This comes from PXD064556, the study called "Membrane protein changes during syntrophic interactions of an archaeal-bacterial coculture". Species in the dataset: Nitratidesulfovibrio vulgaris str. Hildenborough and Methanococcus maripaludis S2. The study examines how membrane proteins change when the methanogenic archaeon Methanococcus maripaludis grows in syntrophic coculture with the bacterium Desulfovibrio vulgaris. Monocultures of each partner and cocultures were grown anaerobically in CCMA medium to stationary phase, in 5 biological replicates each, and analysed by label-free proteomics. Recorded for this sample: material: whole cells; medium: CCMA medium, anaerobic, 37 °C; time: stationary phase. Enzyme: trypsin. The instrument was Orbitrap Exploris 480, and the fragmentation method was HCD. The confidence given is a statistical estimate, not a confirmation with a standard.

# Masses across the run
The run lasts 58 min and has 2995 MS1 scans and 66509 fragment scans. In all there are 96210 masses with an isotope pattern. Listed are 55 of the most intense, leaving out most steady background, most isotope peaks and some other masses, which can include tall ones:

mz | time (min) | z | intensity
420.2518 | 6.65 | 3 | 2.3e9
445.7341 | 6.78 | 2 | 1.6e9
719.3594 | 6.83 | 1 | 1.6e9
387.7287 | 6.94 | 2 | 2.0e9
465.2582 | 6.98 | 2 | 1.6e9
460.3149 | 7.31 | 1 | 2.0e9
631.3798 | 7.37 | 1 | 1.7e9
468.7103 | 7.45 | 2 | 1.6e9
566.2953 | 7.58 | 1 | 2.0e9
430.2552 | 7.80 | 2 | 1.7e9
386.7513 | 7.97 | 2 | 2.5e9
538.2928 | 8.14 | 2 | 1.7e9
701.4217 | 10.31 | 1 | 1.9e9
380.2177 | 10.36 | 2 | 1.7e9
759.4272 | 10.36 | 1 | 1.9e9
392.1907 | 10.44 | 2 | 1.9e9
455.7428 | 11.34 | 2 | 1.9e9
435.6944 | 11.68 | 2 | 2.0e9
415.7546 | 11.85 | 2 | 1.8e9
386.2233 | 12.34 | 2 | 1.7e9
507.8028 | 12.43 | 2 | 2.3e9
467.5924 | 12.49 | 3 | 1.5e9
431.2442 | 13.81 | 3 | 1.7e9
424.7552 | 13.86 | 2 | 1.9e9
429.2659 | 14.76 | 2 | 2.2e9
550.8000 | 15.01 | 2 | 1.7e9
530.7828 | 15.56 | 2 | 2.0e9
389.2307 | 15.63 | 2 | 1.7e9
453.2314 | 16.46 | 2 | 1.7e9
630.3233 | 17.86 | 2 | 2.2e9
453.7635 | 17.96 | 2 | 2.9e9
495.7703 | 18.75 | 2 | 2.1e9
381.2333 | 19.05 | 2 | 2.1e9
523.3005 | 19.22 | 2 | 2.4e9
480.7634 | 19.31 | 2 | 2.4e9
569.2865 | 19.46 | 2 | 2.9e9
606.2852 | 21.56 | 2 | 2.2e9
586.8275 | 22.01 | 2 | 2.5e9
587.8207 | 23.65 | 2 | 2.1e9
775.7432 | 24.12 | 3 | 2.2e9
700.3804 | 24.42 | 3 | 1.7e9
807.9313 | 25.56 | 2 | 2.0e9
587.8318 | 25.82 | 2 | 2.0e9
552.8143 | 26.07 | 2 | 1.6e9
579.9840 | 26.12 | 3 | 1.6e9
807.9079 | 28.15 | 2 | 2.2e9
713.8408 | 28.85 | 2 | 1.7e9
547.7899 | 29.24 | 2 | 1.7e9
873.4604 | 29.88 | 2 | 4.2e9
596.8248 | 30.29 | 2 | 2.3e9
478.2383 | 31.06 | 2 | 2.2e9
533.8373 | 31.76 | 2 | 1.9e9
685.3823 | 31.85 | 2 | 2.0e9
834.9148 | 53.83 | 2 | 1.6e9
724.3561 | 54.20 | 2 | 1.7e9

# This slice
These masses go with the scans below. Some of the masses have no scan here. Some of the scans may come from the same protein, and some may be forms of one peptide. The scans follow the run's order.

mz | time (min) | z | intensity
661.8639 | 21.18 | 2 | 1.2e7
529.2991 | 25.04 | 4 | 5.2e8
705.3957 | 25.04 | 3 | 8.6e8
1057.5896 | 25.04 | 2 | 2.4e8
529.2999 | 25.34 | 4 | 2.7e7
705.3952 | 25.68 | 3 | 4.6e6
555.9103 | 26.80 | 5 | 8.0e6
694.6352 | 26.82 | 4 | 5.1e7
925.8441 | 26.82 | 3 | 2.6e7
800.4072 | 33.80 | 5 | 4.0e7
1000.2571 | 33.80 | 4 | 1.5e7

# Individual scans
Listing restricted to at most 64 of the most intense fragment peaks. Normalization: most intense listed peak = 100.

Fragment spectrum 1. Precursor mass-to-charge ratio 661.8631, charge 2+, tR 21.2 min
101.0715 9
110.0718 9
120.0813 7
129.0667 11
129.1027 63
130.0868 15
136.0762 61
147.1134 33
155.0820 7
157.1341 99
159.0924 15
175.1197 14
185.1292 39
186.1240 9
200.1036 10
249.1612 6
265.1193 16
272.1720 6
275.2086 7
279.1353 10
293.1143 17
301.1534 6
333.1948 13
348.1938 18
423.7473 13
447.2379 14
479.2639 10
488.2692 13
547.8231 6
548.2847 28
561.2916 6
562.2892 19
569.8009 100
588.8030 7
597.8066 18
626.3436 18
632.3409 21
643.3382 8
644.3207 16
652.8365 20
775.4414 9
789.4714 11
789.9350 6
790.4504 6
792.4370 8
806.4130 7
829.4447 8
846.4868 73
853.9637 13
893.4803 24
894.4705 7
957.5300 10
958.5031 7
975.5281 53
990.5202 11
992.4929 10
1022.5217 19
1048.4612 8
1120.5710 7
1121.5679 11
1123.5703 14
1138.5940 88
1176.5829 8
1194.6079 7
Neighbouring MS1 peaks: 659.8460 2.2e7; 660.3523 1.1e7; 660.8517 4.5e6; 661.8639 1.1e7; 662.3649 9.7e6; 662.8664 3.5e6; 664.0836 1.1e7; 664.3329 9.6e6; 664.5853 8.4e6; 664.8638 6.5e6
Peak annotations:
ion	m/z
y1	147.11
y2	333.19
y3	447.24
y4	548.28
y6	789.47
y7	846.49
y7++	423.75
y8	975.53
y8++	488.27
y9	1138.59
y9++	569.80
y10++	626.34
b2	185.13
b3	348.19
b7	775.44
b10++	588.80
y1-H2O	129.10
y1-NH3	130.09
y8-NH3	958.50
y8-H2O++	479.26
y9-NH3	1121.57
y9-NH3++	561.29
a2	157.13
int(GK)	186.12
int(YE-CO)	265.12
int(YE)	293.11
imm Y	136.08
imm W	159.09
Best hit: AIYEGKITNWK (0.99)
Source protein: Phosphate-binding protein (pstS, Q728X5, Nitratidesulfovibrio vulgaris)

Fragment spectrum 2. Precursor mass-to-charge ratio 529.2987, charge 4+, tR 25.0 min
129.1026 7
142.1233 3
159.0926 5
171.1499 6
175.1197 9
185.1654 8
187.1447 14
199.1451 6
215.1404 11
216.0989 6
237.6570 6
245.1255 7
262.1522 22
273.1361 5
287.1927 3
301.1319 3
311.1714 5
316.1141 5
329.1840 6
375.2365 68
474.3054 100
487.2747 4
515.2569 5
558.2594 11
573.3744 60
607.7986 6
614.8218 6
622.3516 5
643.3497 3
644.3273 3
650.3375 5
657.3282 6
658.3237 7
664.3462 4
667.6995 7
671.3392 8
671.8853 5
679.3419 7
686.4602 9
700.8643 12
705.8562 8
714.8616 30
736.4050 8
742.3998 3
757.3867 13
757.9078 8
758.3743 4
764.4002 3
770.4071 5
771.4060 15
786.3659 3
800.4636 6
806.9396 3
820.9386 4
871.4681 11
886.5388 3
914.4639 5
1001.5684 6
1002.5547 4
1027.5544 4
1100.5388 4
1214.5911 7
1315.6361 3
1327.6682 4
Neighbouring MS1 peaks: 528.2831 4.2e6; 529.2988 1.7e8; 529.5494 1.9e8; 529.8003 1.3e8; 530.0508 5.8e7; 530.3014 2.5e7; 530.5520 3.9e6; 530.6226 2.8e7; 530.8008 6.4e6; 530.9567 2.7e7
Peak annotations:
ion	m/z
y1	175.12
y2	262.15
y3	375.24
y4	474.31
y4++	237.66
y5	573.37
y5++	287.19
y6	686.46
y8	886.54
y9	1001.57
y12++	622.35
y13++	671.89
y14++	736.41
y15++	800.46
y18+++	667.70
b2	215.14
b3	329.18
b4	515.26
b5	643.35
b7	871.47
b11++	614.82
b12++	679.34
b13++	714.86
b14++	771.41
b15++	820.94
y2-NH3	245.13
b3-H2O	311.17
b13-H2O++	705.86
a2	187.14
int(VV-CO)	171.15
int(VV)	199.15
int(TN)	216.10
int(NW-CO)	273.14
int(NW)	301.13
int(DEA)	316.11
imm W	159.09
Best hit: ITNWKEVGGKDEAIVVISR (0.99)
Source protein: Phosphate-binding protein (pstS, Q728X5, Nitratidesulfovibrio vulgaris)

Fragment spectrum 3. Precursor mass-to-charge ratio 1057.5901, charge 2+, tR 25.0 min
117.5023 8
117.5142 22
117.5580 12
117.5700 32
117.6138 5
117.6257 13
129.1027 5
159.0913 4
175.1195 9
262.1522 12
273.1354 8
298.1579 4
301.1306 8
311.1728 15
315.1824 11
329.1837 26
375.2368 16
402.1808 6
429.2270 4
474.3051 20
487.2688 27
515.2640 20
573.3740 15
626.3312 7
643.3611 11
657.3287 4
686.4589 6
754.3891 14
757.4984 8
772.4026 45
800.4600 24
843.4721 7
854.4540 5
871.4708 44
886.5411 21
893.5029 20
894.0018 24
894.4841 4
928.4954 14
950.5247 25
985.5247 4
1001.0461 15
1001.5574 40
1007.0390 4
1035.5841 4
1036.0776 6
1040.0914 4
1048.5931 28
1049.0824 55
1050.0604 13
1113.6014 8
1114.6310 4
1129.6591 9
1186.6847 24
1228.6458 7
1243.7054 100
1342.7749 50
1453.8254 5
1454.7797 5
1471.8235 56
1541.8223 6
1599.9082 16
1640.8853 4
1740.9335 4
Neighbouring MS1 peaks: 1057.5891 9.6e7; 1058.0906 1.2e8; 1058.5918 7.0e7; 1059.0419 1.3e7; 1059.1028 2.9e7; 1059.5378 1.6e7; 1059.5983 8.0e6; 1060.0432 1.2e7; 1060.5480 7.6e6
Same neutral mass as scan 2, at another charge and at about the same time. Recurring here: that scan's y2, y3, y4, y5, y6, y8, y9 and y15++.
Peak annotations:
ion	m/z
y1	175.12
y2	262.15
y3	375.24
y4	474.31
y5	573.37
y6	686.46
y7	757.50
y8	886.54
y9	1001.56
y10	1129.66
y11	1186.68
y12	1243.71
y13	1342.77
y14	1471.82
y15	1599.91
y15++	800.46
y16++	893.50
y17++	950.52
y18++	1001.05
b3	329.18
b4	515.26
b5	643.36
b6	772.40
b7	871.47
b8	928.50
b9	985.52
b10	1113.60
b11	1228.65
b15	1640.89
y14-NH3	1454.78
b3-H2O	311.17
b5-NH3	626.33
b6-H2O	754.39
a4	487.27
a7	843.47
prec-H2O++	1048.59
prec-NH3++	1049.08
int(NW-CO)	273.14
int(NW)	301.13
int(WK)	315.18
int(TNW)	402.18
int(NWK)	429.23
imm W	159.09
y16++ M+1	894.00
Best hit: ITNWKEVGGKDEAIVVISR (0.99)
Source protein: Phosphate-binding protein (pstS, Q728X5, Nitratidesulfovibrio vulgaris)

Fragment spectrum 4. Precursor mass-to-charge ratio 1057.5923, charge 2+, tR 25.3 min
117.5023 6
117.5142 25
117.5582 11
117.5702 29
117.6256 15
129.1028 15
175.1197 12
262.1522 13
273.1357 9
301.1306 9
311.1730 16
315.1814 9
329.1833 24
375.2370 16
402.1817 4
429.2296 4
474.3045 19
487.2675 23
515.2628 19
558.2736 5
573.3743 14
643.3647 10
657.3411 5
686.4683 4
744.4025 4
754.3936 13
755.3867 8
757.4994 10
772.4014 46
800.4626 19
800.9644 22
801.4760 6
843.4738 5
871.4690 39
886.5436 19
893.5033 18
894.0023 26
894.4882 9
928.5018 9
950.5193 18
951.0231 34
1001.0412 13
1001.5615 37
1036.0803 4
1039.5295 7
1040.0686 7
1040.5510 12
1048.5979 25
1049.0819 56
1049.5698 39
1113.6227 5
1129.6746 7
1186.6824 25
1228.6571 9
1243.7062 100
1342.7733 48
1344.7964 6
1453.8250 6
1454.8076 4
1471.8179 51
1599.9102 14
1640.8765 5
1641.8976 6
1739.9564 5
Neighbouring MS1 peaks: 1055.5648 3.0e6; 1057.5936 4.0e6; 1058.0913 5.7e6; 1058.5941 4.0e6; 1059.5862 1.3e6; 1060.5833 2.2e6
Same neutral mass as scan 2, at another charge and at about the same time. The peaks in common include that scan's y2, y3, y4, y5, y6, y8, y9 and y15++.
Peak annotations:
ion	m/z
y1	175.12
y2	262.15
y3	375.24
y4	474.30
y5	573.37
y6	686.47
y7	757.50
y8	886.54
y9	1001.56
y10	1129.67
y11	1186.68
y12	1243.71
y13	1342.77
y14	1471.82
y15	1599.91
y15++	800.46
y16++	893.50
y17++	950.52
y18++	1001.04
b3	329.18
b4	515.26
b5	643.36
b6	772.40
b7	871.47
b8	928.50
b10	1113.62
b15	1640.88
b16	1739.96
y14-H2O	1453.83
y14-NH3	1454.81
b3-H2O	311.17
b6-H2O	754.39
b6-NH3	755.39
a4	487.27
a6	744.40
a7	843.47
prec-H2O++	1048.60
prec-NH3++	1049.08
int(NW-CO)	273.14
int(NW)	301.13
int(WK)	315.18
int(TNW)	402.18
int(NWK)	429.23
int(NWKE)	558.27
y15++ M+1	800.96
y16++ M+1	894.00
y17++ M+1	951.02
Best hit: ITNWKEVGGKDEAIVVISR (0.99)
Source protein: Phosphate-binding protein (pstS, Q728X5, Nitratidesulfovibrio vulgaris)

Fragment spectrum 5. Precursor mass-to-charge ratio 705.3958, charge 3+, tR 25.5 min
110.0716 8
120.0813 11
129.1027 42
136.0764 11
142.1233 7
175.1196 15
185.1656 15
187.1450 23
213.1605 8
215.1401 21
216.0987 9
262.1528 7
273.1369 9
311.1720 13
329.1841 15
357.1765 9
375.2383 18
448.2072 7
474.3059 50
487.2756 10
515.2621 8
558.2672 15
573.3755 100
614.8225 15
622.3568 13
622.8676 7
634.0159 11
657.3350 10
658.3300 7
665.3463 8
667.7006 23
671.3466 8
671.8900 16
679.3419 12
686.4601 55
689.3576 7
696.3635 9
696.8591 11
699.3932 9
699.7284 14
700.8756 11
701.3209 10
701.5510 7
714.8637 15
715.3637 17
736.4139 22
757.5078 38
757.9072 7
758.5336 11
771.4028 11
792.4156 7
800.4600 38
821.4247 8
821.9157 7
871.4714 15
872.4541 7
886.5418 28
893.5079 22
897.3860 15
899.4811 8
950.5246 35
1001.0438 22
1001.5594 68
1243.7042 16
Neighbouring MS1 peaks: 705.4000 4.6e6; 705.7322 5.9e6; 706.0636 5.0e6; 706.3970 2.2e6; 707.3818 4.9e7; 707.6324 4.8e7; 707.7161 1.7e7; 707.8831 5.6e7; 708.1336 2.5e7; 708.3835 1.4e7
The same neutral mass as scan 3, at another charge. Shared peaks include that scan's y6, y8, y9, y12, y15++, y16++, y17++ and y18++.
Peak annotations:
ion	m/z
y1	175.12
y2	262.15
y3	375.24
y4	474.31
y5	573.38
y6	686.46
y8	886.54
y9	1001.56
y12	1243.70
y12++	622.36
y13++	671.89
y14++	736.41
y15++	800.46
y16++	893.51
y17++	950.52
y17+++	634.02
y18++	1001.04
y18+++	667.70
b2	215.14
b3	329.18
b4	515.26
b7	871.47
b11++	614.82
b12++	679.34
b13++	714.86
b14++	771.40
b3-H2O	311.17
a2	187.15
prec-H2O+++	699.39
int(IV-CO)	185.17
int(IV)	213.16
int(TN)	216.10
int(NWKE)	558.27
prec-H2O+++ M+1	699.73
b13++ M+1	715.36
Best hit: ITNWKEVGGKDEAIVVISR (0.99)
Source protein: Phosphate-binding protein (pstS, Q728X5, Nitratidesulfovibrio vulgaris)

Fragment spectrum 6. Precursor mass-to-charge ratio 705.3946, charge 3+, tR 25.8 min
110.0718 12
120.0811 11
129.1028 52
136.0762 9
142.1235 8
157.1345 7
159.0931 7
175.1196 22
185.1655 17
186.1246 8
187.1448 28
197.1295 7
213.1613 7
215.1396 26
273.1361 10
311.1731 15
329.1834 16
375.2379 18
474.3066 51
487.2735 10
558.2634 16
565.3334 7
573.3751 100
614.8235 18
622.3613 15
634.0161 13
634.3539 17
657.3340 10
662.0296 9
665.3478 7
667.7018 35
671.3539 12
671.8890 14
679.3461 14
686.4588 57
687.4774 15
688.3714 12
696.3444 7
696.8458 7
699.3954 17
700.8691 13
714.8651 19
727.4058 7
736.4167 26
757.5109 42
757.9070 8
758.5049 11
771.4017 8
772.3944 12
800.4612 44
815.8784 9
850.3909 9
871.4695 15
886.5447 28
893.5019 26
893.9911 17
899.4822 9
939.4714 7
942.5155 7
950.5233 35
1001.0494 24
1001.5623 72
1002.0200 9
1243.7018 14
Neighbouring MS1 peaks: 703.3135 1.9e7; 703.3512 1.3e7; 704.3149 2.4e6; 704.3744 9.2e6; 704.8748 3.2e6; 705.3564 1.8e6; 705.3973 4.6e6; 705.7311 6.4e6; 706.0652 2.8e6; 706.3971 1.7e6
The same precursor as scan 5 and at about the same time. Recurring here: that scan's y13++, y14++, y15++, y16++, y17++, y17+++, y18++ and y18+++.
Peak annotations:
ion	m/z
y1	175.12
y3	375.24
y4	474.31
y5	573.38
y6	686.46
y8	886.54
y9	1001.56
y10++	565.33
y12	1243.70
y12++	622.36
y13++	671.89
y14++	736.42
y15++	800.46
y16++	893.50
y17++	950.52
y17+++	634.02
y18++	1001.05
y18+++	667.70
b2	215.14
b3	329.18
b6	772.39
b7	871.47
b11++	614.82
b12++	679.35
b13++	714.87
b14++	771.40
y14-H2O++	727.41
b2-H2O	197.13
b3-H2O	311.17
a2	187.14
prec-H2O+++	699.40
int(IV-CO)	185.17
int(GK)	186.12
int(IV)	213.16
imm W	159.09
y17+++ M+1	634.35
Best hit: ITNWKEVGGKDEAIVVISR (0.99)
Source protein: Phosphate-binding protein (pstS, Q728X5, Nitratidesulfovibrio vulgaris)

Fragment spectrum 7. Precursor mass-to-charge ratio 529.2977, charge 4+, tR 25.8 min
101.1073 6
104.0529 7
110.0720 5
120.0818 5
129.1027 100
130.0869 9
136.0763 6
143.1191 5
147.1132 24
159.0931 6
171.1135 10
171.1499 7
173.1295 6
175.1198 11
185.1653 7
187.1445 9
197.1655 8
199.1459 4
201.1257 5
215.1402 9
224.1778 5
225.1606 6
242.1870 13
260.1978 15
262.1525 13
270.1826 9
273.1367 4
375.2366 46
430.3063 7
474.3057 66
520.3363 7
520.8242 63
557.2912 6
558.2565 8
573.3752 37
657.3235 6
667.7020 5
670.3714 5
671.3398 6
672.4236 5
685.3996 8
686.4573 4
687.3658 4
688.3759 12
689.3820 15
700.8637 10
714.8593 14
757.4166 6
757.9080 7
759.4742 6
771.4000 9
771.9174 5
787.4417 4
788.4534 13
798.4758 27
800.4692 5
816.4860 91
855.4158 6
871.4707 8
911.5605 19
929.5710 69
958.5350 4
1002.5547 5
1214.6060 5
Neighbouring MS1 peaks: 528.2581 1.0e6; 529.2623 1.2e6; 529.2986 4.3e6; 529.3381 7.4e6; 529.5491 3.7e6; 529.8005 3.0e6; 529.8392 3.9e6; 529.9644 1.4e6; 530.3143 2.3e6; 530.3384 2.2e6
The same neutral mass as scan 6, at another charge and at about the same time. Shared peaks include that scan's b13++, b14++, y1, y3, y4, y5, y6 and y18+++.
Peak annotations:
ion	m/z
y1	175.12
y2	262.15
y3	375.24
y4	474.31
y5	573.38
y6	686.46
y18+++	667.70
b2	215.14
b7	871.47
b13++	714.86
b14++	771.40
a2	187.14
imm K	101.11
imm W	159.09
Best hit: ITNWKEVGGKDEAIVVISR (0.99)
Source protein: Phosphate-binding protein (pstS, Q728X5, Nitratidesulfovibrio vulgaris)
Probable second peptide in the scan: KLGSLEGILK [z=2] - y1 147.11, b2 242.19, y2 260.20, y4 430.31, b8 798.48, y8 816.49, b9 911.56, y9 929.57

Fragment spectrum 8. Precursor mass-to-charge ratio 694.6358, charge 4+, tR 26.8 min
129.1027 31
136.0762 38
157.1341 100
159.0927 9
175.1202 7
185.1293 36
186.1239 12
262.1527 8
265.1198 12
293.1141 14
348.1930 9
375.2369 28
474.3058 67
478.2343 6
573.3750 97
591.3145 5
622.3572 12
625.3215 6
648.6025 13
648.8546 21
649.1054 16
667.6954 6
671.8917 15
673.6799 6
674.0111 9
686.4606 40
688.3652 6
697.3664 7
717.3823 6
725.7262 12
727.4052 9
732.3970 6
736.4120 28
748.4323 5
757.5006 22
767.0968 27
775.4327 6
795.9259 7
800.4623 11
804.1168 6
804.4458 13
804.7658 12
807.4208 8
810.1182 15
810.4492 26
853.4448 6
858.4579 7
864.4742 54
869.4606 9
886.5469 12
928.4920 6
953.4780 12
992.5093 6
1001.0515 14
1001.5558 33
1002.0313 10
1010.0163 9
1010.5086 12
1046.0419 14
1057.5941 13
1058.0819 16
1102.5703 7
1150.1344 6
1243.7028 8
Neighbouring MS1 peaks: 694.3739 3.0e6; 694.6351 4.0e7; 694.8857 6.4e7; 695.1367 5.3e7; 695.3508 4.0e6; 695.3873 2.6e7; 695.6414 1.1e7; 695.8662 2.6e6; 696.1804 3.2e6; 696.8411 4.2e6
Against scan 4, this peptide measures about 661.34 Da heavier. Shared peaks include scan 4's y5, y6, y7, y8, y9, y12, y15++ and y18++.
Peak annotations:
ion	m/z
y1	175.12
y2	262.15
y3	375.24
y4	474.31
y5	573.38
y6	686.46
y7	757.50
y8	886.55
y9	1001.56
y12	1243.70
y12++	622.36
y13++	671.89
y14++	736.41
y15++	800.46
y18++	1001.05
y18+++	667.70
y19++	1057.59
y21++	1150.13
y21+++	767.10
y22+++	810.12
y23+++	864.47
y23++++	648.60
b2	185.13
b3	348.19
b7	775.43
b12++	717.38
b18++	1010.02
b18+++	673.68
b19+++	697.37
y14-H2O++	727.41
a2	157.13
int(GK)	186.12
int(YE-CO)	265.12
int(YE)	293.11
int(YEGK)	478.23
imm Y	136.08
imm W	159.09
y23++++ M+1	648.85
y23++++ M+2	649.11
b18+++ M+1	674.01
y22+++ M+1	810.45
Best hit: AIYEGKITNWKEVGGKDEAIVVISR (0.99)
Source protein: Phosphate-binding protein (pstS, Q728X5, Nitratidesulfovibrio vulgaris)

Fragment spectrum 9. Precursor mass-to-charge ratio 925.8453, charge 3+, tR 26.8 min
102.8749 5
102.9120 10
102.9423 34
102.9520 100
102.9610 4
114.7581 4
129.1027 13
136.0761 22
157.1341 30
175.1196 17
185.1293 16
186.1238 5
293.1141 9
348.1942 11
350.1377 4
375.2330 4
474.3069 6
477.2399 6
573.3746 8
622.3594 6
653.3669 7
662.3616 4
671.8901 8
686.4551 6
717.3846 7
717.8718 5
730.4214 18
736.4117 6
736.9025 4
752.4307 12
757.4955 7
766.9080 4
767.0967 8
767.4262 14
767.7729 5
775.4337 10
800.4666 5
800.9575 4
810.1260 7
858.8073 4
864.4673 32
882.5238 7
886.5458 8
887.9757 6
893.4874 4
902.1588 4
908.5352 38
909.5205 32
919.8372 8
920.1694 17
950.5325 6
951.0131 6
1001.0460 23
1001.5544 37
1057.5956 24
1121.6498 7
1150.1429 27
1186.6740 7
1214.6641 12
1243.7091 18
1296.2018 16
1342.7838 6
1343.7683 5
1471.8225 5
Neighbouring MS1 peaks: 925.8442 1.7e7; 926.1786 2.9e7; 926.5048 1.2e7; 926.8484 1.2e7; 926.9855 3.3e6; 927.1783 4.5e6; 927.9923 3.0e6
The same neutral mass as scan 8, at another charge and at about the same time. Shared peaks include that scan's y12++, y13++, y14++, y15++, y18++, y19++, y21++ and y23+++.
Peak annotations:
ion	m/z
y1	175.12
y3	375.23
y4	474.31
y5	573.37
y6	686.46
y7	757.50
y8	886.55
y9	1001.55
y11	1186.67
y12	1243.71
y12++	622.36
y13	1342.78
y13++	671.89
y14	1471.82
y14++	736.41
y15++	800.47
y16++	893.49
y17++	950.53
y18++	1001.05
y19++	1057.60
y20++	1121.65
y21++	1150.14
y22++	1214.66
y23++	1296.20
y23+++	864.47
y24+++	902.16
b2	185.13
b3	348.19
b4	477.24
b6	662.36
b7	775.43
b12++	717.38
b13++	766.91
b16++	887.98
a2	157.13
prec-H2O+++	919.84
prec-NH3+++	920.17
int(GK)	186.12
int(YE)	293.11
int(YEG)	350.14
imm Y	136.08
Best hit: AIYEGKITNWKEVGGKDEAIVVISR (0.99)
Source protein: Phosphate-binding protein (pstS, Q728X5, Nitratidesulfovibrio vulgaris)

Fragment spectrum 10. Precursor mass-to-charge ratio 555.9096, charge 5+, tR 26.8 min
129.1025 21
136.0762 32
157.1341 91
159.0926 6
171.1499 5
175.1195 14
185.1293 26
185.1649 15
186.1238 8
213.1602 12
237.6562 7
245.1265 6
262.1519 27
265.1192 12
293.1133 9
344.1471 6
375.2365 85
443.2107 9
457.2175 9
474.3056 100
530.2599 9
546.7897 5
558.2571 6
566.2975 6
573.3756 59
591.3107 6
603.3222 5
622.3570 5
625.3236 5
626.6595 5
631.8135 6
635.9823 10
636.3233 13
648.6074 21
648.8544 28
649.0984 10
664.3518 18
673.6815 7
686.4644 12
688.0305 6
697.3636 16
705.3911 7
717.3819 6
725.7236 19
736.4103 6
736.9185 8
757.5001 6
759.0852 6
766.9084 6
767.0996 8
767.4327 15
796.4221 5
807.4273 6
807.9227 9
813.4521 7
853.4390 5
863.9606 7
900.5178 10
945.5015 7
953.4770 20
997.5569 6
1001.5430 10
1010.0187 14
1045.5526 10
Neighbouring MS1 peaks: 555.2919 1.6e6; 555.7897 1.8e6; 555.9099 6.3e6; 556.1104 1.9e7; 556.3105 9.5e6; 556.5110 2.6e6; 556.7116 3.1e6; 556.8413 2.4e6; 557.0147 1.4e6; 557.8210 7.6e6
Same neutral mass as scan 9, in a different charge state and at about the same time. Recurring here: scan 9's y1, y3, y4, y5, y6, y7, y12++ and y14++.
Peak annotations:
ion	m/z
y1	175.12
y2	262.15
y3	375.24
y4	474.31
y4++	237.66
y5	573.38
y6	686.46
y7	757.50
y12++	622.36
y14++	736.41
y19+++	705.39
y21+++	767.10
b2	185.13
b12++	717.38
b13++	766.91
b17++	945.50
b18++	1010.02
b18+++	673.68
b19+++	697.36
y2-NH3	245.13
a2	157.13
int(IV-CO)	185.16
int(GK)	186.12
int(IV)	213.16
int(YE-CO)	265.12
int(YE)	293.11
imm Y	136.08
imm W	159.09
y14++ M+1	736.92
y21+++ M+1	767.43
Best hit: AIYEGKITNWKEVGGKDEAIVVISR (0.99)
Source protein: Phosphate-binding protein (pstS, Q728X5, Nitratidesulfovibrio vulgaris)

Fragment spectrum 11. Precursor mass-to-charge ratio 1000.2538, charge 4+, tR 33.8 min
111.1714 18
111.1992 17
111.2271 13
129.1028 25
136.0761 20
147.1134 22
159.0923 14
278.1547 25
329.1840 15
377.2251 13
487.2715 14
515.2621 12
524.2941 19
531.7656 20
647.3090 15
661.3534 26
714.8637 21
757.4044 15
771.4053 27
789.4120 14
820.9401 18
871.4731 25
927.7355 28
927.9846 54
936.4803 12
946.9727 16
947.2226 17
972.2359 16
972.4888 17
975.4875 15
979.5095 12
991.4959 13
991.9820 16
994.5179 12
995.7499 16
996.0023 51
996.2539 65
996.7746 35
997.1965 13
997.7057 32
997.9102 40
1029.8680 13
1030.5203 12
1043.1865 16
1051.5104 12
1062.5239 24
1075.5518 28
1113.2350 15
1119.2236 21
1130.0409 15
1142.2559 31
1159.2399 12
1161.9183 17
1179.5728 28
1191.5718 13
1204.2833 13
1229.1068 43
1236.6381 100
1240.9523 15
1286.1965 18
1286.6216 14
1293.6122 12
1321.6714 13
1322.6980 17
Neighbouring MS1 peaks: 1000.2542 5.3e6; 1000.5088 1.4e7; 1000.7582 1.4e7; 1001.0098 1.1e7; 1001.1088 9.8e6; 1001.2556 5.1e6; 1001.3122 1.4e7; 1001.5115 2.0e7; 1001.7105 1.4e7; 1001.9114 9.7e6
Against scan 4, the neutral mass is about 1883.82 Da heavier. Recurring here: scan 4's b3, b4 and b7.
Peak annotations:
ion	m/z
y1	147.11
y2	278.15
y3	377.23
y4	524.29
y5	661.35
y6	789.41
y7	975.49
y8	1062.52
y8++	531.77
y9	1191.57
y19++	1130.04
y20++	1179.57
y21++	1229.11
y28+++	1043.19
y30+++	1119.22
y31+++	1161.92
b3	329.18
b4	515.26
b7	871.47
b13++	714.86
b14++	771.41
b15++	820.94
b25++	1322.70
b26+++	936.48
b27+++	979.51
b30+++	1113.24
b33+++	1240.95
y1-H2O	129.10
a4	487.27
prec-H2O++++	995.75
prec-NH3++++	996.00
imm Y	136.08
imm W	159.09
prec-NH3++++ M+1	996.25
Best hit: ITNWKEVGGKDEAIVVISRDTSSGTYESWQHFVMK (0.99)
Source protein: Phosphate-binding protein (pstS, Q728X5, Nitratidesulfovibrio vulgaris)

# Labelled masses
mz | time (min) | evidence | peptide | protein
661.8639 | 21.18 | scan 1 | AIYEGKITNWK | pstS
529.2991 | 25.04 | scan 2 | ITNWKEVGGKDEAIVVISR | pstS
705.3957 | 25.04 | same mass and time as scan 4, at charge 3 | ITNWKEVGGKDEAIVVISR | pstS
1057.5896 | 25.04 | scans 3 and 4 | ITNWKEVGGKDEAIVVISR | pstS
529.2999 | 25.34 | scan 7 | ITNWKEVGGKDEAIVVISR | pstS
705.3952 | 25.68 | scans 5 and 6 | ITNWKEVGGKDEAIVVISR | pstS
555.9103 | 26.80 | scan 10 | AIYEGKITNWKEVGGKDEAIVVISR | pstS
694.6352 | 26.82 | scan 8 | AIYEGKITNWKEVGGKDEAIVVISR | pstS
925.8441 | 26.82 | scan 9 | AIYEGKITNWKEVGGKDEAIVVISR | pstS
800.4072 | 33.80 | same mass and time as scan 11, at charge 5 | ITNWKEVGGKDEAIVVISRDTSSGTYESWQHFVMK | pstS
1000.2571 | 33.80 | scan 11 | ITNWKEVGGKDEAIVVISRDTSSGTYESWQHFVMK | pstS

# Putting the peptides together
- Scans 1, 2, 3, 4, 5, 6, 7, 8, 9, 10 and 11: 4 peptides of Phosphate-binding protein (pstS, Q728X5, Nitratidesulfovibrio vulgaris). These scans cover residues 127-167 of its 270 residues.